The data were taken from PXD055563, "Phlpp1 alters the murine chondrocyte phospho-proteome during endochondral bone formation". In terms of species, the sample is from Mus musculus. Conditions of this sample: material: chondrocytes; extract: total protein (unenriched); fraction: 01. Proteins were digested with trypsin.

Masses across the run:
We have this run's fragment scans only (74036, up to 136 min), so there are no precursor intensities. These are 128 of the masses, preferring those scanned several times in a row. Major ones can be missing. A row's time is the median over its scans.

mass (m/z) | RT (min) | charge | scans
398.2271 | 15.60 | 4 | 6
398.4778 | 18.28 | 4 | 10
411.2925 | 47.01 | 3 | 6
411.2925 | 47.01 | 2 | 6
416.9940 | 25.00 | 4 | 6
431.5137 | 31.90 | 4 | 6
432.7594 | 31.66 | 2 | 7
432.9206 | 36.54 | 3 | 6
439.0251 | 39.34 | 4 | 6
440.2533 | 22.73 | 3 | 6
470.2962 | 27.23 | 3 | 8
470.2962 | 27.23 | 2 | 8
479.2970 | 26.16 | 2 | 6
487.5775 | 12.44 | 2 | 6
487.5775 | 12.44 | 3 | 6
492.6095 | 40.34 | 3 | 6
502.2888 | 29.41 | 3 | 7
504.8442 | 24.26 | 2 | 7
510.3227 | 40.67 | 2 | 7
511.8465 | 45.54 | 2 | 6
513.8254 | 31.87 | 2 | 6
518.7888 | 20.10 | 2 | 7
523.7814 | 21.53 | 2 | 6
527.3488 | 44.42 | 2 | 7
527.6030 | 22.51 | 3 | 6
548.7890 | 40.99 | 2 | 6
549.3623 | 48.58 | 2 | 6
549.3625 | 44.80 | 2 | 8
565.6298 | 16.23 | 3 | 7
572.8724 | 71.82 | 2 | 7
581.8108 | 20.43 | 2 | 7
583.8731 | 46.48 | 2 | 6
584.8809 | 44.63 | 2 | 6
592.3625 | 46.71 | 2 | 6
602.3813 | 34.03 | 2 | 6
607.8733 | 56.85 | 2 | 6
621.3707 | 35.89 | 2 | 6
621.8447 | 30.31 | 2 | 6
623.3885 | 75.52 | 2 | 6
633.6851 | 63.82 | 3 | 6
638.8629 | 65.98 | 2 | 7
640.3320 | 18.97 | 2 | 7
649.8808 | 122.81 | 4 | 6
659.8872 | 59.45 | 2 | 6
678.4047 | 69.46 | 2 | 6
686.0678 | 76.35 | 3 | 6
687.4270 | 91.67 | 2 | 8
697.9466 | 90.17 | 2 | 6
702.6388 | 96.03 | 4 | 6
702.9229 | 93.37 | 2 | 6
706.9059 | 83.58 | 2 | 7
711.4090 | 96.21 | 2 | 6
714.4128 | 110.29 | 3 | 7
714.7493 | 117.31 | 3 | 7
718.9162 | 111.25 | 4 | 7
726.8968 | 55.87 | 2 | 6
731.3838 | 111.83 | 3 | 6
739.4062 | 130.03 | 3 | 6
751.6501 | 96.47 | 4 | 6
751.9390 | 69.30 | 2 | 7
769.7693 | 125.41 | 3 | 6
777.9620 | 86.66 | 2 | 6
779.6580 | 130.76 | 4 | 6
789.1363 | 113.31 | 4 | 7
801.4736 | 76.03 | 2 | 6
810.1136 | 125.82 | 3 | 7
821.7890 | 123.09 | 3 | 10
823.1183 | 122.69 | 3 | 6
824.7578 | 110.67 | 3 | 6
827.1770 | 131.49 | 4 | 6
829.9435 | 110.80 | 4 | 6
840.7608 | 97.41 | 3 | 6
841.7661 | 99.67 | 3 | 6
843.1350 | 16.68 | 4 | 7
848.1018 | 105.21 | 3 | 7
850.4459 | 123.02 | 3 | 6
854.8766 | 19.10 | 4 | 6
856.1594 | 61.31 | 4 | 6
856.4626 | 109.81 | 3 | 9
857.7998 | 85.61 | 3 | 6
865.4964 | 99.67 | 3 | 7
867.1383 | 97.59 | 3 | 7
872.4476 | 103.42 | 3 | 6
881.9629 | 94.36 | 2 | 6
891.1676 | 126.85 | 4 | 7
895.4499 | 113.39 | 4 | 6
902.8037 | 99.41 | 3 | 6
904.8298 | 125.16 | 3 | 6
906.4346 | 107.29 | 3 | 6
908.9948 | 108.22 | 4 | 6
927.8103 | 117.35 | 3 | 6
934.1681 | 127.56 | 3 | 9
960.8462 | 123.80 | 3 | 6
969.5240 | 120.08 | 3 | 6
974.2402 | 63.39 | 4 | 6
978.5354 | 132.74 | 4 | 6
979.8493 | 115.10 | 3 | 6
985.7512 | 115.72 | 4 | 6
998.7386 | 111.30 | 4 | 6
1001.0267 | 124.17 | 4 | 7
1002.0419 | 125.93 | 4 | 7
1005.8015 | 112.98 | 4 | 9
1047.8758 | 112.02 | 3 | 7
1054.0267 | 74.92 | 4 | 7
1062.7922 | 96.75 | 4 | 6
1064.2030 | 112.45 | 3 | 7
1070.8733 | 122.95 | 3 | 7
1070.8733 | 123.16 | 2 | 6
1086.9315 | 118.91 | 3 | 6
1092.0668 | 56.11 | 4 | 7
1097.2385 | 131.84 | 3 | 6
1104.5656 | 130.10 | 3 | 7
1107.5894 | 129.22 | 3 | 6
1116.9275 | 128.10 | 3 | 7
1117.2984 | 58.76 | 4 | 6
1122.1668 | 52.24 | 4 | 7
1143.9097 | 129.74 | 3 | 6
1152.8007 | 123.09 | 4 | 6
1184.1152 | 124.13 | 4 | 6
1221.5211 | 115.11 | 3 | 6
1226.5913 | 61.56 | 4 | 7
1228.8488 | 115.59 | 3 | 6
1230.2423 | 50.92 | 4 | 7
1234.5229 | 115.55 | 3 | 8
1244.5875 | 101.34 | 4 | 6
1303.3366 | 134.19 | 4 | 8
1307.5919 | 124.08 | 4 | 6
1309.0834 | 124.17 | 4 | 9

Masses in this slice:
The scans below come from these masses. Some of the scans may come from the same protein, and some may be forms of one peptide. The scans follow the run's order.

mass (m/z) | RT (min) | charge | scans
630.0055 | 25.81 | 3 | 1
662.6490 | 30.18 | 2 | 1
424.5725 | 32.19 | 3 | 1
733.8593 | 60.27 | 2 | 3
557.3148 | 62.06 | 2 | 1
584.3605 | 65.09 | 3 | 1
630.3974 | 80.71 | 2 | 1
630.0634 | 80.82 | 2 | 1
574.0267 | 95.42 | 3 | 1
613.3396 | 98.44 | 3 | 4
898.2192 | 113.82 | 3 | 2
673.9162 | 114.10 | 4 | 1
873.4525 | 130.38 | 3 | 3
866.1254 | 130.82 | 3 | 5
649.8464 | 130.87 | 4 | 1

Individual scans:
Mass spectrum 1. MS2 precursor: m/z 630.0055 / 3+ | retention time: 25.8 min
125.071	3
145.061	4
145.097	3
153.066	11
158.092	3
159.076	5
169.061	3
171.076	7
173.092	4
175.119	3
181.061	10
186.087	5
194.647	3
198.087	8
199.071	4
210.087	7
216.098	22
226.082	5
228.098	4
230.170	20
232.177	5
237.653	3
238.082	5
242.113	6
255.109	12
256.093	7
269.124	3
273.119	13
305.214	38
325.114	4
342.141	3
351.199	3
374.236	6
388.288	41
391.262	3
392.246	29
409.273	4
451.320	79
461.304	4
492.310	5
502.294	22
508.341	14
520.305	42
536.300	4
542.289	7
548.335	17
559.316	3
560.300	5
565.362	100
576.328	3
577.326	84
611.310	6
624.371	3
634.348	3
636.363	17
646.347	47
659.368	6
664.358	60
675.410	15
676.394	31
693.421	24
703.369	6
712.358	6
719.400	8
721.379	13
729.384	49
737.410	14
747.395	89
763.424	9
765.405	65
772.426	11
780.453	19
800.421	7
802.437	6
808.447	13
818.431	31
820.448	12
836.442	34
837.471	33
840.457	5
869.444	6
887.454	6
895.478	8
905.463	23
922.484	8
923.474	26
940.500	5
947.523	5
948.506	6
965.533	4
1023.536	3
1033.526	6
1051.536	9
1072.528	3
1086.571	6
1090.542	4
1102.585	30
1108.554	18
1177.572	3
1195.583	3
Annotated peaks:
- 145.061: int GS
- 145.097: int TA-CO
- 158.092: int QG-CO
- 159.076: int AS
- 173.092: int TA
- 186.087: int QG
- 198.087: int SQ-H2O
- 216.098: int SQ
- 255.109: int QGS-H2O
- 273.119: int QGS
- 305.214: tag ion
- 392.246: b1
- 451.320: y1
- 492.310: a2
- 502.294: b2-H2O
- 520.305: b2
- 548.335: y2-NH3
- 559.316: b3-H2O
- 560.300: b3-NH3
- 565.362: y2
- 577.326: b3
- 636.363: a4
- 646.347: b4-H2O
- 664.358: b4
- 675.410: y3-H2O
- 676.394: y3-NH3
- 693.421: y3
- 737.410: a5
- 747.395: b5-H2O
- 763.424: y4-NH3
- 765.405: b5
- 780.453: y4
- 808.447: a6
- 818.431: b6-H2O
- 820.448: y5-NH3
- 836.442: b6
- 837.471: y5
- 895.478: a7
- 905.463: b7-H2O
- 923.474: b7
- 947.523: y6-H2O
- 948.506: y6-NH3
- 965.533: y6
- 1023.536: a8
- 1033.526: b8-H2O
- 1051.536: b8
- 1090.542: b9-H2O
- 1108.554: b9
- 1177.572: b10-H2O
- 1195.583: b10
Proposed peptides:
1. (+304.21)-SQGSTASQGSQNK(+304.21) (99%)
From: Aurora kinase B (Aurkb, O70126)

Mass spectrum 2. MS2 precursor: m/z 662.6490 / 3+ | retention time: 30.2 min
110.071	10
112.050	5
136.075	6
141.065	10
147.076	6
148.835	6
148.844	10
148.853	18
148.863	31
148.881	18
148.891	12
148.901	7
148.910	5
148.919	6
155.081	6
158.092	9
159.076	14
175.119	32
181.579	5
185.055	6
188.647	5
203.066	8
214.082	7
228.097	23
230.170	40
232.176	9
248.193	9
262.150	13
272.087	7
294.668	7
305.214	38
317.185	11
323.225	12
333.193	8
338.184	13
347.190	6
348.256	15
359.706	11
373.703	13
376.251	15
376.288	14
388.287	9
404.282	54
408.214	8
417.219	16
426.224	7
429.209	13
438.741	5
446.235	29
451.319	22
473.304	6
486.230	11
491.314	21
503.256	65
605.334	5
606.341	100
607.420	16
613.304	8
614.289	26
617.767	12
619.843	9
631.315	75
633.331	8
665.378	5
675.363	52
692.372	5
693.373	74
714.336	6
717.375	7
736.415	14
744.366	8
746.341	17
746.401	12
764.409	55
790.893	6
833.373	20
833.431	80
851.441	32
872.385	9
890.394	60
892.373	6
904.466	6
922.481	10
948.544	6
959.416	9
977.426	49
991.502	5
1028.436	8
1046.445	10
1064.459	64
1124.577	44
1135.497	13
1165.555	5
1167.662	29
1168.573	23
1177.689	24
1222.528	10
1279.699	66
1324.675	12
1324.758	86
Annotated peaks:
- 141.065: int SA-H2O
- 155.081: int GP
- 158.092: y1-NH3
- 159.076: int SA
- 175.119: y1
- 185.055: int SD-H2O
- 203.066: int SD
- 262.150: y2
- 305.214: tag ion
- 376.288: a1
- 404.282: b1
- 429.209: y4-NH3
- 446.235: y4
- 473.304: b2-H2O
- 486.230: y5-NH3
- 491.314: b2
- 503.256: y5
- 606.341: b3
- 613.304: y6-H2O
- 614.289: y6-NH3
- 631.315: y6
- 665.378: a4
- 675.363: b4-H2O
- 693.373: b4
- 736.415: a5
- 746.341: y7
- 746.401: b5-H2O
- 764.409: b5
- 833.373: y8
- 833.431: b6-H2O
- 851.441: b6
- 872.385: y9-H2O
- 890.394: y9
- 904.466: b7-H2O
- 922.481: b7
- 959.416: y10-H2O
- 977.426: y10
- 991.502: b8-H2O
- 1046.445: y11-H2O
- 1064.459: y11
- 1135.497: y12
- 1222.528: y13
Proposed peptides:
1. (+304.21)-VSDSASASSGSDQGPSSR (99%)
From: Gamma-tubulin complex component 5 (Tubgcp5, Q8BKN5)

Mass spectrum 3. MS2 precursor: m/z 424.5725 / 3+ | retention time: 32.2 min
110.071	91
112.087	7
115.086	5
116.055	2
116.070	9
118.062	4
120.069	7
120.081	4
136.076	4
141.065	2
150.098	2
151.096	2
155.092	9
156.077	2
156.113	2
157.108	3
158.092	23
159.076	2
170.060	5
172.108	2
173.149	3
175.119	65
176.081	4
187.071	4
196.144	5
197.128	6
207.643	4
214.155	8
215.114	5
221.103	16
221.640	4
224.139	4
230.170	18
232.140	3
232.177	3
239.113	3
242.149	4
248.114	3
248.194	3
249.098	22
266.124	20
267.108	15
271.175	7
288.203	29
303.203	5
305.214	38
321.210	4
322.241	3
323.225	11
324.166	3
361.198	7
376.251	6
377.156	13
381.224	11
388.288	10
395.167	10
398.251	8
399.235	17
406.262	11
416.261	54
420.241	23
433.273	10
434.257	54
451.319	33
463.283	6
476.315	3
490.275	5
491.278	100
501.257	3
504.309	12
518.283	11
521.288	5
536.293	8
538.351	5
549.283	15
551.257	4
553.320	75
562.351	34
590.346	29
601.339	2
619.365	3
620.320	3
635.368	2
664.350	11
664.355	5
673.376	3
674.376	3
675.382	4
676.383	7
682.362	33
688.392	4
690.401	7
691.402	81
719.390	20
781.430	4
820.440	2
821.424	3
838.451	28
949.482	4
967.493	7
Annotated peaks:
- 110.071: H immonium
- 112.087: R-NH3 immonium
- 157.108: y1-H2O
- 158.092: y1-NH3
- 175.119: y1
- 214.155: int QL-CO
- 239.113: int EH-CO
- 242.149: int QL
- 249.098: int EH-H2O
- 266.124: int HQ
- 267.108: int EH
- 271.175: y2-NH3
- 288.203: y2
- 305.214: tag ion
- 377.156: int EHQ-H2O
- 395.167: int EHQ
- 398.251: y3-H2O
- 399.235: y3-NH3
- 406.262: a1
- 416.261: y3
- 434.257: b1
- 463.283: a2
- 491.278: b2
- 536.293: y4-NH3
- 553.320: y4
- 562.351: a3
- 590.346: b3
- 664.350: y5-H2O
- 682.362: y5
- 719.390: b4
- 781.430: y6
- 820.440: y7-H2O
- 821.424: y7-NH3
- 838.451: y7
Proposed peptides:
1. (+304.21)-EGVEHQLR (99%)
From: Aurora kinase B (Aurkb, O70126)

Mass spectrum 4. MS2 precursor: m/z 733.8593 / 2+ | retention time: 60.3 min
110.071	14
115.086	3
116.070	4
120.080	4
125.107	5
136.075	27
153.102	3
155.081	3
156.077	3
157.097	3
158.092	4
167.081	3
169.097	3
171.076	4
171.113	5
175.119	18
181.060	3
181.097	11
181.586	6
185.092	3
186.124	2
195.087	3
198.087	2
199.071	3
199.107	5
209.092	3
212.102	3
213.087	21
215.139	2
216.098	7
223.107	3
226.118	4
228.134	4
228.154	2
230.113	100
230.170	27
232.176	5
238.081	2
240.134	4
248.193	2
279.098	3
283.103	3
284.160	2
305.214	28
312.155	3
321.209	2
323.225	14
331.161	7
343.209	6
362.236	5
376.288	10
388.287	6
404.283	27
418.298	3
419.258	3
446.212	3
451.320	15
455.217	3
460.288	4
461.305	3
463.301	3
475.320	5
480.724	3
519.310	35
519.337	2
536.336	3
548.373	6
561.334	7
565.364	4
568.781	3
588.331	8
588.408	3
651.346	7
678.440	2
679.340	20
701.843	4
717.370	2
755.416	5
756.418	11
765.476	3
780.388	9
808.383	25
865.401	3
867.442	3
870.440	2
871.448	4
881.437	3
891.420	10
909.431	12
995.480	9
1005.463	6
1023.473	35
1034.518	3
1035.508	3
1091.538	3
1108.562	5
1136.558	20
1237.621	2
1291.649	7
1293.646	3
Annotated peaks:
- 171.113: int TP-CO
- 181.097: int TP-H2O
- 198.087: int TN-H2O
- 199.107: int TP
- 212.102: y2-H2O
- 213.087: y2-NH3
- 215.139: int LT
- 216.098: int TN
- 228.134: int NL
- 230.113: y2
- 305.214: tag ion
- 331.161: y3
- 376.288: a1
- 404.283: b1
- 519.310: b2
- 651.346: a3
- 679.340: b3
- 780.388: a4
- 808.383: b4
- 881.437: a5
- 891.420: b5-H2O
- 909.431: b5
- 995.480: a6
- 1005.463: b6-H2O
- 1023.473: b6
- 1108.562: a7
- 1136.558: b7
Proposed peptides:
1. (+304.21)-VDC(+57.02)ETNLTPN (99%)
From: Endoplasmic reticulum protein SC65 (P3h4, Q8K2B0)

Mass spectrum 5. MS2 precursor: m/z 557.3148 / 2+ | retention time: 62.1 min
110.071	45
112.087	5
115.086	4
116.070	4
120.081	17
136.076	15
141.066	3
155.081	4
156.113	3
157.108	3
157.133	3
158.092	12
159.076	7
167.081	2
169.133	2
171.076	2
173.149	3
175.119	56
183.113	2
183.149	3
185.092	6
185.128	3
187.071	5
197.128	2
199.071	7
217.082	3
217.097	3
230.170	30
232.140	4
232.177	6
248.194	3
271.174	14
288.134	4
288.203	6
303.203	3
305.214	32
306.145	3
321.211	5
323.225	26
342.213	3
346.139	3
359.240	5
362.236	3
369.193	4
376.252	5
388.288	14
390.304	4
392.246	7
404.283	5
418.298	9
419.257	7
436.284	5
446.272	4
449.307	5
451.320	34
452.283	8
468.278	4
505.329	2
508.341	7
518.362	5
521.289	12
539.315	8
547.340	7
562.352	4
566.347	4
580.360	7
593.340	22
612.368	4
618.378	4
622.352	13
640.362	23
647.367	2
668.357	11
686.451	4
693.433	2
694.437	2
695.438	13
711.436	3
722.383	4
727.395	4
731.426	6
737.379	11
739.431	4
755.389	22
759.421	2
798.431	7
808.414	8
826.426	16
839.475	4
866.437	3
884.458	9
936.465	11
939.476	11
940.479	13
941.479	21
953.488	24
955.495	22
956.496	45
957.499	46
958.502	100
Annotated peaks:
- 112.087: R-NH3 immonium
- 120.081: F immonium
- 157.108: y1-H2O
- 158.092: y1-NH3
- 175.119: y1
- 271.174: y2-NH3
- 288.134: int FSA-H2O
- 288.203: y2
- 305.214: tag ion
- 306.145: int FSA
- 342.213: y3-NH3
- 359.240: y3
- 392.246: b1
- 446.272: y4
- 521.289: b2
- 593.340: y5
- 640.362: a3
- 668.357: b3
- 722.383: y6
- 727.395: a4
- 737.379: b4-H2O
- 755.389: b4
- 798.431: a5
- 808.414: b5-H2O
- 826.426: b5
Proposed peptides:
1. (+304.21)-SEFSALR (99%)
From: Mitochondrial calcium uniporter regulator 1 (Mcur1, Q9CXD6)

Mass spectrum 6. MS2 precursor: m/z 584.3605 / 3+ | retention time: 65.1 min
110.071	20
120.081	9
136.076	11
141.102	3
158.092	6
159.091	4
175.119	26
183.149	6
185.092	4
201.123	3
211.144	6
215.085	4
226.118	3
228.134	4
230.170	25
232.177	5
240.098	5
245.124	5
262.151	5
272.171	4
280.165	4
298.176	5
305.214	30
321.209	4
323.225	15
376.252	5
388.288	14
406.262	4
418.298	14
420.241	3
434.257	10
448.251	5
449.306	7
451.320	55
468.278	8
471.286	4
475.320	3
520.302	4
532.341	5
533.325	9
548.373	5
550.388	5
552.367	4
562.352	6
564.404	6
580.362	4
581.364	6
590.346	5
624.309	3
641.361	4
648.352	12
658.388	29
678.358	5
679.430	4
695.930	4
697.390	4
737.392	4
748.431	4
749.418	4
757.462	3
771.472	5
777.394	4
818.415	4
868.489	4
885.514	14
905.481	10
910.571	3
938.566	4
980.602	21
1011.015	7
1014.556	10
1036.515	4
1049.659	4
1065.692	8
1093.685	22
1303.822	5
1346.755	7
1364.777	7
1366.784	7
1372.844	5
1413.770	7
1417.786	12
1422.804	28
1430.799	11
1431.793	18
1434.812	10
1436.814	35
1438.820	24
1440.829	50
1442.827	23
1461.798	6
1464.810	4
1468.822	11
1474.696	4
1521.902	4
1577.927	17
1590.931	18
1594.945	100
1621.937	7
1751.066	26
Annotated peaks:
- 158.092: y1-NH3
- 175.119: y1
- 245.124: y2-NH3
- 262.151: y2
- 305.214: tag ion
- 434.257: y8-H2O²⁺
- 448.251: y4
- 641.361: y6-NH3
- 658.388: y6
- 695.930: b7²⁺
- 771.472: y7
- 868.489: y8-NH3
- 885.514: y8
- 980.602: b3
- 1014.556: y9
- 1065.692: a4
- 1093.685: b4
- 1303.822: b6
- 1372.844: b7-H2O
- 1751.066: precursor
Proposed peptides:
1. (+304.21)-K(+304.21)ENLPLSVSR (99%)
From: Mitochondrial calcium uniporter regulator 1 (Mcur1, Q9CXD6)

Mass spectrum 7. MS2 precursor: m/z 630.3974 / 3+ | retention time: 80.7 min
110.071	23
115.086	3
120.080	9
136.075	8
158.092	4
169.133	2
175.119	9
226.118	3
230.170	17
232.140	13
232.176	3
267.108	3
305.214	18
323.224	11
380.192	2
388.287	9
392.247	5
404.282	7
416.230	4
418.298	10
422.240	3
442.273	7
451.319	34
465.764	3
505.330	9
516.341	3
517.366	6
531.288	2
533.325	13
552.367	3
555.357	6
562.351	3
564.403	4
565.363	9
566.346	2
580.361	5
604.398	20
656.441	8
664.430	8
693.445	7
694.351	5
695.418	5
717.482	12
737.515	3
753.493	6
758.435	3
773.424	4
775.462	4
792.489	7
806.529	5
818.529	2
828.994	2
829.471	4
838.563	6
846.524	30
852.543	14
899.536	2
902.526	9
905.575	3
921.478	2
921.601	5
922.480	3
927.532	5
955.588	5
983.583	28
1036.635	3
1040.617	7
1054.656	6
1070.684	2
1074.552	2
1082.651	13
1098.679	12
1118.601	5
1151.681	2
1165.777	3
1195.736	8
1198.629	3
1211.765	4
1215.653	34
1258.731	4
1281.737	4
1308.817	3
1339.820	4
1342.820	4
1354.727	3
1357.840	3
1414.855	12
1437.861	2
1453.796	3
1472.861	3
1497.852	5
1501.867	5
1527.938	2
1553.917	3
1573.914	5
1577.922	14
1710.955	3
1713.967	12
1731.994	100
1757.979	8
Annotated peaks:
- 305.214: tag ion
- 451.319: y1
- 562.351: y2-H2O
- 580.361: y2
- 693.445: y3
- 737.515: b1
- 806.529: y4
- 852.543: b2
- 955.588: a3
- 983.583: b3
- 1036.635: y6
- 1054.656: a4
- 1082.651: b4
- 1195.736: b5
- 1308.817: b6
- 1437.861: b7
Proposed peptides:
1. (+304.21)-K(+304.21)DMVILEK(+304.21) with an M+1 precursor (99%)
From: Mitochondrial calcium uniporter regulator 1 (Mcur1, Q9CXD6) (or a close relative)

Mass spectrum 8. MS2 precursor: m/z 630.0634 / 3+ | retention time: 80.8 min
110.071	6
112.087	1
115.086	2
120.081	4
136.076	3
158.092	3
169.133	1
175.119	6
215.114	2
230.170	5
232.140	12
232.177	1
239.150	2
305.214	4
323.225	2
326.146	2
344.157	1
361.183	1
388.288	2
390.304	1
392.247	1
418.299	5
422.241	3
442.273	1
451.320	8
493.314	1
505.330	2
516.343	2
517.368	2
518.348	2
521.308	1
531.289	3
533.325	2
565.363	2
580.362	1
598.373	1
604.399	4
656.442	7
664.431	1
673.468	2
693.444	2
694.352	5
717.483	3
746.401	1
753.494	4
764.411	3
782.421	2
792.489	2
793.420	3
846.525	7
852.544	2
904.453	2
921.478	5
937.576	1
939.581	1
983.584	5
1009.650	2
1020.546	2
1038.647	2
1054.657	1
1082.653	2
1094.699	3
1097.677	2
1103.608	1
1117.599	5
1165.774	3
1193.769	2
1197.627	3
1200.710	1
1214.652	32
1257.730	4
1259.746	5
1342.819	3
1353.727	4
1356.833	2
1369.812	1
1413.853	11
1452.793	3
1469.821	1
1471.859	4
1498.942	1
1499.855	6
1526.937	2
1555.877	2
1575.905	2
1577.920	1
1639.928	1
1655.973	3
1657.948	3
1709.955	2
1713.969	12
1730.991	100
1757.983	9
Annotated peaks:
- 305.214: tag ion
- 451.320: y1
- 580.362: y2
- 598.373: b5²⁺
- 693.444: y3
- 852.544: b2
- 983.584: b3
- 1054.657: a4
- 1082.653: b4
Proposed peptides:
1. (+304.21)-K(+304.21)DMVILEK(+304.21) (80%)
2. (+304.21)-DK(+304.21)MLVIEK(+304.21) (10%)
From: Mitochondrial calcium uniporter regulator 1 (Mcur1, Q9CXD6) (or a close relative), if the peptide is right

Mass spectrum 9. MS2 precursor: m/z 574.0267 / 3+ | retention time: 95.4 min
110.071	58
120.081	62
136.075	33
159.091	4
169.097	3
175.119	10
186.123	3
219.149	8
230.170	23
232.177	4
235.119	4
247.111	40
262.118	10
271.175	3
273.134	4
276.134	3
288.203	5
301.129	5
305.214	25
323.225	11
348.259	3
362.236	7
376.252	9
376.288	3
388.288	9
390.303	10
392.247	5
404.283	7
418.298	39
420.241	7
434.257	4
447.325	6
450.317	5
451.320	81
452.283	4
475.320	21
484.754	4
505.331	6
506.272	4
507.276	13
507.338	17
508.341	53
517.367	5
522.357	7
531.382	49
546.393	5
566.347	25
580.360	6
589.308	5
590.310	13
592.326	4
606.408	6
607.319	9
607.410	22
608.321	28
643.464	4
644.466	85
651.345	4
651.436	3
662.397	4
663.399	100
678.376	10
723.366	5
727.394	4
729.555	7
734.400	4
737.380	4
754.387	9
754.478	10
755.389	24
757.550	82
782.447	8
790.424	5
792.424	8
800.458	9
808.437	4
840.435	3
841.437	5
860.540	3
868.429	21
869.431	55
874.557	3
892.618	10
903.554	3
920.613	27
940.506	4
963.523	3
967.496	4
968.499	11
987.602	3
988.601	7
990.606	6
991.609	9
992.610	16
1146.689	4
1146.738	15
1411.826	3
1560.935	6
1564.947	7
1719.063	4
Annotated peaks:
- 110.071: H immonium
- 136.075: Y immonium
- 235.119: int HP
- 273.134: int YH-CO
- 301.129: int YH
- 305.214: tag ion
- 390.303: a1
- 418.298: b1
- 451.320: y1
- 531.382: b2
- 566.347: y2
- 644.466: b3
- 663.399: y3
- 729.555: a4
- 757.550: b4
- 782.447: y4-H2O
- 800.458: y4
- 860.540: precursor²⁺
- 892.618: a5
- 920.613: b5
- 963.523: y5
Proposed peptides:
1. (+304.21)-LILLYHPDK(+304.21) (99%)
From: DnaJ homolog subfamily C member 24 (Dnajc24, Q91ZF0)
Probable co-eluting peptide: (+304.21)-DSTFNVFVGK(+304.21), charge 3, m/z 574.66; its peaks: b2 507.276, y2 508.341, y3 607.410, b3 608.321, y4 754.478, b4 755.389, b5 869.431, b6 968.499

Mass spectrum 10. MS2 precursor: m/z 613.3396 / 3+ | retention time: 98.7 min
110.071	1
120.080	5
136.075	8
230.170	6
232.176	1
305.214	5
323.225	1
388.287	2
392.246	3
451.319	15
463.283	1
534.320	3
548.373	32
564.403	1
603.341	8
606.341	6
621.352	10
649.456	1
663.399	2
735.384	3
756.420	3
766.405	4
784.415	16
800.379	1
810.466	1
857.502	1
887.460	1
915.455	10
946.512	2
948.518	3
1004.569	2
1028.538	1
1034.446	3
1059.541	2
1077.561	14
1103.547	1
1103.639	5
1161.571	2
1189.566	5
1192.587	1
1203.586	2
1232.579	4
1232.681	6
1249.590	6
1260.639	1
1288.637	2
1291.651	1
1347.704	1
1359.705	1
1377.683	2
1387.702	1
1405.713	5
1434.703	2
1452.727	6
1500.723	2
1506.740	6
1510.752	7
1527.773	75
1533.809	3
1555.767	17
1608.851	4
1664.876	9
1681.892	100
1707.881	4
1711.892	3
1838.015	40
Annotated peaks:
- 120.080: F immonium
- 136.075: Y immonium
- 305.214: tag ion
- 392.246: b1
- 451.319: y1
- 463.283: b2
- 534.320: b3
- 548.373: y2
- 603.341: b4-H2O
- 621.352: b4
- 663.399: y3
- 756.420: a5
- 766.405: b5-H2O
- 784.415: b5
- 810.466: y4
- 887.460: a6
- 915.455: b6
- 1028.538: b7
Proposed peptides:
1. (+304.21)-SAASYMLFDPK(+304.21) (99%)
From: Endoplasmic reticulum protein SC65 (P3h4, Q8K2B0)

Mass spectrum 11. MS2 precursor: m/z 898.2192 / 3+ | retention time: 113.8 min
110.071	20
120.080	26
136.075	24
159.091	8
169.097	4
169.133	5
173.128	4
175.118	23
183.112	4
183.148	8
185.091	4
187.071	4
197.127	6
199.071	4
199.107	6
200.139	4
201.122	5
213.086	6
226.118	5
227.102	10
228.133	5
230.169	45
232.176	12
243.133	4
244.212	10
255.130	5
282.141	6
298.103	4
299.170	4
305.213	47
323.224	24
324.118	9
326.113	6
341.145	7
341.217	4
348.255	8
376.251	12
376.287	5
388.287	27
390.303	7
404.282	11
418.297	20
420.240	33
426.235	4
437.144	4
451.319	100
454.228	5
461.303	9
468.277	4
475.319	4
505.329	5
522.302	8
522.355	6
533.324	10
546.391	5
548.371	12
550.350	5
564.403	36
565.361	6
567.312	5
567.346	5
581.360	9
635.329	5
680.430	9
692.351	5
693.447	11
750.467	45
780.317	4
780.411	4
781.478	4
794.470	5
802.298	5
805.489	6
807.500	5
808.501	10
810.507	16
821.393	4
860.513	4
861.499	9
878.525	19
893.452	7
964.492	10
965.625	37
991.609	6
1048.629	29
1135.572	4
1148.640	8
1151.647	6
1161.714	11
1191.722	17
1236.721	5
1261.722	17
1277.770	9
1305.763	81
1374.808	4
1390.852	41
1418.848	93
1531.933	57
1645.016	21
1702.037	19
Annotated peaks:
- 187.071: int GE
- 199.107: int PE-CO
- 200.139: int NL-CO
- 227.102: int PE
- 228.133: int NL
- 243.133: int EL
- 299.170: int GLQ
- 305.213: tag ion
- 341.145: int PEN
- 341.217: int NLL
- 420.240: b1
- 451.319: y1
- 454.228: int PENL
- 505.329: a2
- 533.324: b2
- 546.391: y2-H2O
- 564.403: y2
- 567.312: int PENLL
- 581.360: y8²⁺
- 693.447: y3
- 750.467: y4
- 860.513: y5-H2O
- 861.499: y5-NH3
- 878.525: y5
- 965.625: b3
- 991.609: y6
- 1048.629: y7
- 1161.714: y8
- 1191.722: b5
- 1277.770: a6
- 1305.763: b6
- 1390.852: a7
- 1418.848: b7
- 1531.933: b8
- 1645.016: b9
- 1702.037: b10
Proposed peptides:
1. (+304.21)-DIK(+304.21)PENLLLGLQGELK(+304.21) (99%)
From: Aurora kinase B (Aurkb, O70126)

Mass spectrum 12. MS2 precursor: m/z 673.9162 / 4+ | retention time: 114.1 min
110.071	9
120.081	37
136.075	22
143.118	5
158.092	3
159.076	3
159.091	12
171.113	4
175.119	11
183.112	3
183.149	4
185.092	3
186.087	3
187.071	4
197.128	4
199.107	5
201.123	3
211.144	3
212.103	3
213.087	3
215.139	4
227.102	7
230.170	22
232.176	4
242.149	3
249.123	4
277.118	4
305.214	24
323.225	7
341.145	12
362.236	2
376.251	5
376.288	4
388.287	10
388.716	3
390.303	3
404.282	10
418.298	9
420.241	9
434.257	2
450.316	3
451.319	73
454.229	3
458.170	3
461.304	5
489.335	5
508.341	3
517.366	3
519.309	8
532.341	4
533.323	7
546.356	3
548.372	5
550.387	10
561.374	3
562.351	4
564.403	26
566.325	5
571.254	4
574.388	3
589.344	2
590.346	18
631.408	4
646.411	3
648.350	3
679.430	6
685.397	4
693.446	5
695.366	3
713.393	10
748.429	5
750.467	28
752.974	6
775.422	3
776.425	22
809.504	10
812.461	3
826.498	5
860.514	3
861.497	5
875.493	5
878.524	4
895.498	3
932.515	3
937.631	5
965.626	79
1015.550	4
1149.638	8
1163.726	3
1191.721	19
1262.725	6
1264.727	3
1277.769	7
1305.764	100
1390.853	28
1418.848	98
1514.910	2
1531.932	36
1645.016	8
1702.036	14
Same neutral mass as scan 11, at another charge and at about the same time. Recurring here: scan 11's b8, b9, b10, y1, y2, y3, y4 and y5.
Annotated peaks:
- 143.118: int LG-CO
- 158.092: int QG-CO
- 159.076: int GE-CO
- 171.113: int LG
- 186.087: int QG
- 187.071: int GE
- 199.107: int PE-CO
- 227.102: int PE
- 242.149: int LQ
- 305.214: tag ion
- 341.145: int PEN
- 420.241: b1
- 451.319: y1
- 454.229: int PENL
- 533.323: b2
- 564.403: y2
- 693.446: y3
- 750.467: y4
- 860.514: y5-H2O
- 861.497: y5-NH3
- 878.524: y5
- 937.631: a3
- 965.626: b3
- 1163.726: a5
- 1191.721: b5
- 1277.769: a6
- 1305.764: b6
- 1390.853: a7
- 1418.848: b7
- 1514.910: b8-NH3
- 1531.932: b8
- 1645.016: b9
- 1702.036: b10
Proposed peptides:
1. (+304.21)-DIK(+304.21)PENLLLGLQGELK(+304.21) (99%)
From: Aurora kinase B (Aurkb, O70126)

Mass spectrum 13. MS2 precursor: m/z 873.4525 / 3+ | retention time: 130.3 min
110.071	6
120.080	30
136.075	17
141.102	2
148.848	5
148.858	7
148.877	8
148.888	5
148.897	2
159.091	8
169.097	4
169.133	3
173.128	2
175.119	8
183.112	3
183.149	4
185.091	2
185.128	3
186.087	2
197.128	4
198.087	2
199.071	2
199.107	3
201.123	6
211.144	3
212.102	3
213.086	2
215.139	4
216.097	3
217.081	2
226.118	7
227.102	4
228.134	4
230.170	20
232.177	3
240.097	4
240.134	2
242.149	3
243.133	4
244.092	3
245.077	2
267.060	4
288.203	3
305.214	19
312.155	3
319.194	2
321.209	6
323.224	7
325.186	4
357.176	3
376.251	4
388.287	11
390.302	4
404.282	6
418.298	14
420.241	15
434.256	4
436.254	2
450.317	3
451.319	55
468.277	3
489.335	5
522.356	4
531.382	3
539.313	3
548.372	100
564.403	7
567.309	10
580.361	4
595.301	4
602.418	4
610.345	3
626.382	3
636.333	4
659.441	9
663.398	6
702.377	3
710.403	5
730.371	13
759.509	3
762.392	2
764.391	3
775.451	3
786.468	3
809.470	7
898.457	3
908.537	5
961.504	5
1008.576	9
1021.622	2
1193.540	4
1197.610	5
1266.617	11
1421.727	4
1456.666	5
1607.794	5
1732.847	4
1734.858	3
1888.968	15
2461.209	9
Annotated peaks:
- 120.080: F immonium
- 136.075: Y immonium
- 305.214: tag ion
- 420.241: b1
- 451.319: y1
- 539.313: a2
- 567.309: b2
- 702.377: a3
- 730.371: b3
- 898.457: b5
- 1197.610: b8
- 1421.727: y9
- 1607.794: y11
- 1888.968: y14
Proposed peptides:
1. (+304.21)-DFYPAIADLFAESLQC(+57.02)K(+304.21) + a sodium ion in place of a proton (+21.982 Da) (site open) (40%)
From: Endoplasmic reticulum protein SC65 (P3h4, Q8K2B0), if the peptide is right

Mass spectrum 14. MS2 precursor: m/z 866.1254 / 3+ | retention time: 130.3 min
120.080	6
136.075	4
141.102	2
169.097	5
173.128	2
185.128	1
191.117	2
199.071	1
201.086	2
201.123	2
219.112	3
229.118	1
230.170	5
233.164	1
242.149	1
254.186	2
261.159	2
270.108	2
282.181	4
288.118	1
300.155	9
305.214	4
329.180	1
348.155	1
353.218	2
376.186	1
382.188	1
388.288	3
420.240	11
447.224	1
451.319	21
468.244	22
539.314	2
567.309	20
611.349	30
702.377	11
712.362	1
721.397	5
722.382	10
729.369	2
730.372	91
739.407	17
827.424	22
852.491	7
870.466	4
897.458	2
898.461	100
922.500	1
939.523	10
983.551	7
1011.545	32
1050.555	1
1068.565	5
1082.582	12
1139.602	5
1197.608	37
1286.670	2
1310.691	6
Annotated peaks:
- 120.080: F immonium
- 136.075: Y immonium
- 141.102: int PA-CO
- 169.097: int PA
- 173.128: int SL-CO
- 185.128: int AI
- 191.117: int FA-CO
- 201.086: int AE
- 201.123: int SL
- 219.112: int FA
- 229.118: int DL
- 233.164: int LF-CO
- 242.149: int LQ
- 261.159: int LF
- 270.108: int AES-H2O
- 282.181: int PAI
- 288.118: int AES
- 300.155: int IAD
- 305.214: tag ion
- 329.180: int SLQ
- 348.155: int FAE
- 353.218: int PAIA
- 376.186: int DLF
- 420.240: b1
- 447.224: int ADLF
- 451.319: y1
- 468.244: int PAIAD
- 539.314: a2
- 567.309: b2
- 611.349: y2
- 702.377: a3
- 712.362: b3-H2O
- 721.397: y3-H2O
- 722.382: y3-NH3
- 730.372: b3
- 739.407: y3
- 827.424: b4
- 852.491: y4
- 870.466: a5
- 898.461: b5
- 922.500: y5-NH3
- 939.523: y5
- 983.551: a6
- 1011.545: b6
- 1050.555: y6-H2O
- 1068.565: y6
- 1082.582: b7
- 1139.602: y7
- 1197.608: b8
- 1286.670: y8
- 1310.691: b9
Proposed peptides:
1. (+304.21)-DFYPAIADLFAESLQC(+57.02)K(+304.21) (99%)
From: Endoplasmic reticulum protein SC65 (P3h4, Q8K2B0)

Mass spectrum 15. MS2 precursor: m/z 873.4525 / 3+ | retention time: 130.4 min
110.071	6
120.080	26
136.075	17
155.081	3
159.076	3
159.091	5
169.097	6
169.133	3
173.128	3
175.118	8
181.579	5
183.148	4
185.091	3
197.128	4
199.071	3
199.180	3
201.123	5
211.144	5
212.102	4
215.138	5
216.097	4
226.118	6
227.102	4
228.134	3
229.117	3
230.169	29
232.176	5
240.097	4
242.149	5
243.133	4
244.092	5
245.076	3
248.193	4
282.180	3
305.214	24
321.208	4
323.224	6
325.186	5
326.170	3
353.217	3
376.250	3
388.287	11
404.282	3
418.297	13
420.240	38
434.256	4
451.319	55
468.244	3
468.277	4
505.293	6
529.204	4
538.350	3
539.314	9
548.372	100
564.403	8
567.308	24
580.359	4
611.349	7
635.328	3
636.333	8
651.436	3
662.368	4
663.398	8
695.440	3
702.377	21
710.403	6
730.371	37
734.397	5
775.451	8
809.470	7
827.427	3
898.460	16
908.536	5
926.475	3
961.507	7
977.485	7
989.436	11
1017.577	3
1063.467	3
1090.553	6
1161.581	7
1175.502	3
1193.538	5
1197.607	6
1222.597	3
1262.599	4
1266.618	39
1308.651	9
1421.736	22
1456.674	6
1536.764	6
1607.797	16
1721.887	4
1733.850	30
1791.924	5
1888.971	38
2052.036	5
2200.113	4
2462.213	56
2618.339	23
Relative to scan 14, the neutral mass is about 21.98 Da heavier. The peaks in common include scan 14's b1, b2, b3, b4, b5, b8, y1 and y2. Moved by the same mass: scan 14's y6 to 1090.553, y7 to 1161.581, y8 to 1308.651.
Annotated peaks:
- 120.080: F immonium
- 136.075: Y immonium
- 282.180: int PAI
- 305.214: tag ion
- 353.217: int PAIA
- 420.240: b1
- 451.319: y1
- 468.244: int PAIAD
- 539.314: a2
- 567.308: b2
- 611.349: y2
- 702.377: a3
- 730.371: b3
- 827.427: b4
- 898.460: b5
- 1090.553: y6
- 1161.581: y7
- 1197.607: b8
- 1308.651: y8
- 1421.736: y9
- 1536.764: y10
- 1607.797: y11
- 1791.924: y13
- 1888.971: y14
- 2052.036: y15
- 2618.339: precursor
Proposed peptides:
1. (+304.21)-DFYPAIADLFAESLQC(+57.02)K(+304.21) with a sodium ion in place of a proton (+21.982 Da); the site is not settled (90%)
From: Endoplasmic reticulum protein SC65 (P3h4, Q8K2B0)

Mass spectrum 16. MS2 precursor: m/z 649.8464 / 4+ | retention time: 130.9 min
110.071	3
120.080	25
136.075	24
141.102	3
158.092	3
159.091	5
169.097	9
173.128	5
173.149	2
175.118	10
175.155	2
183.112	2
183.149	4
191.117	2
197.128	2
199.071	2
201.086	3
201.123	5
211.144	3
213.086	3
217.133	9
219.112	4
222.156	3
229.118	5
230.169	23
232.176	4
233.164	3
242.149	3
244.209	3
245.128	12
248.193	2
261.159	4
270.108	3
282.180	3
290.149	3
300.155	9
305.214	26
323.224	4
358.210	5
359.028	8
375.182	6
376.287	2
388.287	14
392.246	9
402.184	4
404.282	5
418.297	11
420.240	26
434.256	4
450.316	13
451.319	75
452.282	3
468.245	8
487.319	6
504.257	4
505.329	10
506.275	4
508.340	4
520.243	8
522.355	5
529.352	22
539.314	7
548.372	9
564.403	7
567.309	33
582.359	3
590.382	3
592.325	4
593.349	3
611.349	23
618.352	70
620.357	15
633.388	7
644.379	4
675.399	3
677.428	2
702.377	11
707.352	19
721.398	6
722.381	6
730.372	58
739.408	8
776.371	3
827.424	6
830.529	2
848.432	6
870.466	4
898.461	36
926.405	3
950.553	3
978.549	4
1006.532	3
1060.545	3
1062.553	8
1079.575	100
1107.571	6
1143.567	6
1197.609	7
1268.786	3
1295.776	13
Same neutral mass as scan 14, at another charge. Recurring here: that scan's b2, b3, b4, b5, b8, y1, y2 and y3.
Annotated peaks:
- 120.080: F immonium
- 136.075: Y immonium
- 282.180: int PAI
- 300.155: int IAD
- 305.214: tag ion
- 392.246: a1
- 420.240: b1
- 451.319: y1
- 468.245: int PAIAD
- 539.314: a2
- 567.309: b2
- 611.349: y2
- 702.377: a3
- 721.398: y3-H2O
- 722.381: y3-NH3
- 730.372: b3
- 739.408: y3
- 827.424: b4
- 870.466: a5
- 898.461: b5
- 1006.532: y15-H2O²⁺
- 1197.609: b8
Proposed peptides:
1. (+304.21)-DFYPAIADLFAESLQC(+57.02)K(+304.21) (99%)
From: Endoplasmic reticulum protein SC65 (P3h4, Q8K2B0)

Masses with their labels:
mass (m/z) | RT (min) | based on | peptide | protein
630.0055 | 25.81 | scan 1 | (+304.21)-SQGSTASQGSQNK(+304.21) | Aurkb
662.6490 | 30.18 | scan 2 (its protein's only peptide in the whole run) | (+304.21)-VSDSASASSGSDQGPSSR | Tubgcp5 (rests on one peptide)
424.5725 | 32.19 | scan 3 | (+304.21)-EGVEHQLR | Aurkb
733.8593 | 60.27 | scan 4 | (+304.21)-VDC(+57.02)ETNLTPN | P3h4
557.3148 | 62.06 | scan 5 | (+304.21)-SEFSALR | Mcur1
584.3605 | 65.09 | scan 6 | (+304.21)-K(+304.21)ENLPLSVSR | Mcur1
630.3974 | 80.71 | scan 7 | (+304.21)-K(+304.21)DMVILEK(+304.21) with an M+1 precursor | Mcur1 (or a close relative)
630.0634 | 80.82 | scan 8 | (+304.21)-K(+304.21)DMVILEK(+304.21) (uncertain) | Mcur1 (or a close relative), if the peptide is right
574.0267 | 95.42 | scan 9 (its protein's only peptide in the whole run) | (+304.21)-LILLYHPDK(+304.21) | Dnajc24 (rests on one peptide)
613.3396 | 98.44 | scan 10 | (+304.21)-SAASYMLFDPK(+304.21) | P3h4
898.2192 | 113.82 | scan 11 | (+304.21)-DIK(+304.21)PENLLLGLQGELK(+304.21) | Aurkb
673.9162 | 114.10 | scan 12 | (+304.21)-DIK(+304.21)PENLLLGLQGELK(+304.21) | Aurkb
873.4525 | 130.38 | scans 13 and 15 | (+304.21)-DFYPAIADLFAESLQC(+57.02)K(+304.21), carrying a sodium ion in place of a proton (+21.982 Da) at an undetermined site | P3h4
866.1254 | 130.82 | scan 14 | (+304.21)-DFYPAIADLFAESLQC(+57.02)K(+304.21) | P3h4
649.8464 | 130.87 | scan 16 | (+304.21)-DFYPAIADLFAESLQC(+57.02)K(+304.21) | P3h4

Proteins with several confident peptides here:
- Scans 1, 3, 11 and 12: 3 peptides of Aurora kinase B (Aurkb, O70126). These scans cover residues 62-74, 121-128 and 205-220 of its 345 residues.
- Scans 4, 10, 14, 15 and 16: 3 peptides of Endoplasmic reticulum protein SC65 (P3h4, Q8K2B0). These scans cover residues 262-288 and 321-331 of its 443 residues. Scan 13 may belong here too.
- Scans 5, 6 and 7: 3 peptides of Mitochondrial calcium uniporter regulator 1 (Mcur1, Q9CXD6). These scans cover residues 134-143 and 210-224 of its 340 residues. 1 of the peptides could also come from a close relative. Scan 8 may belong here too.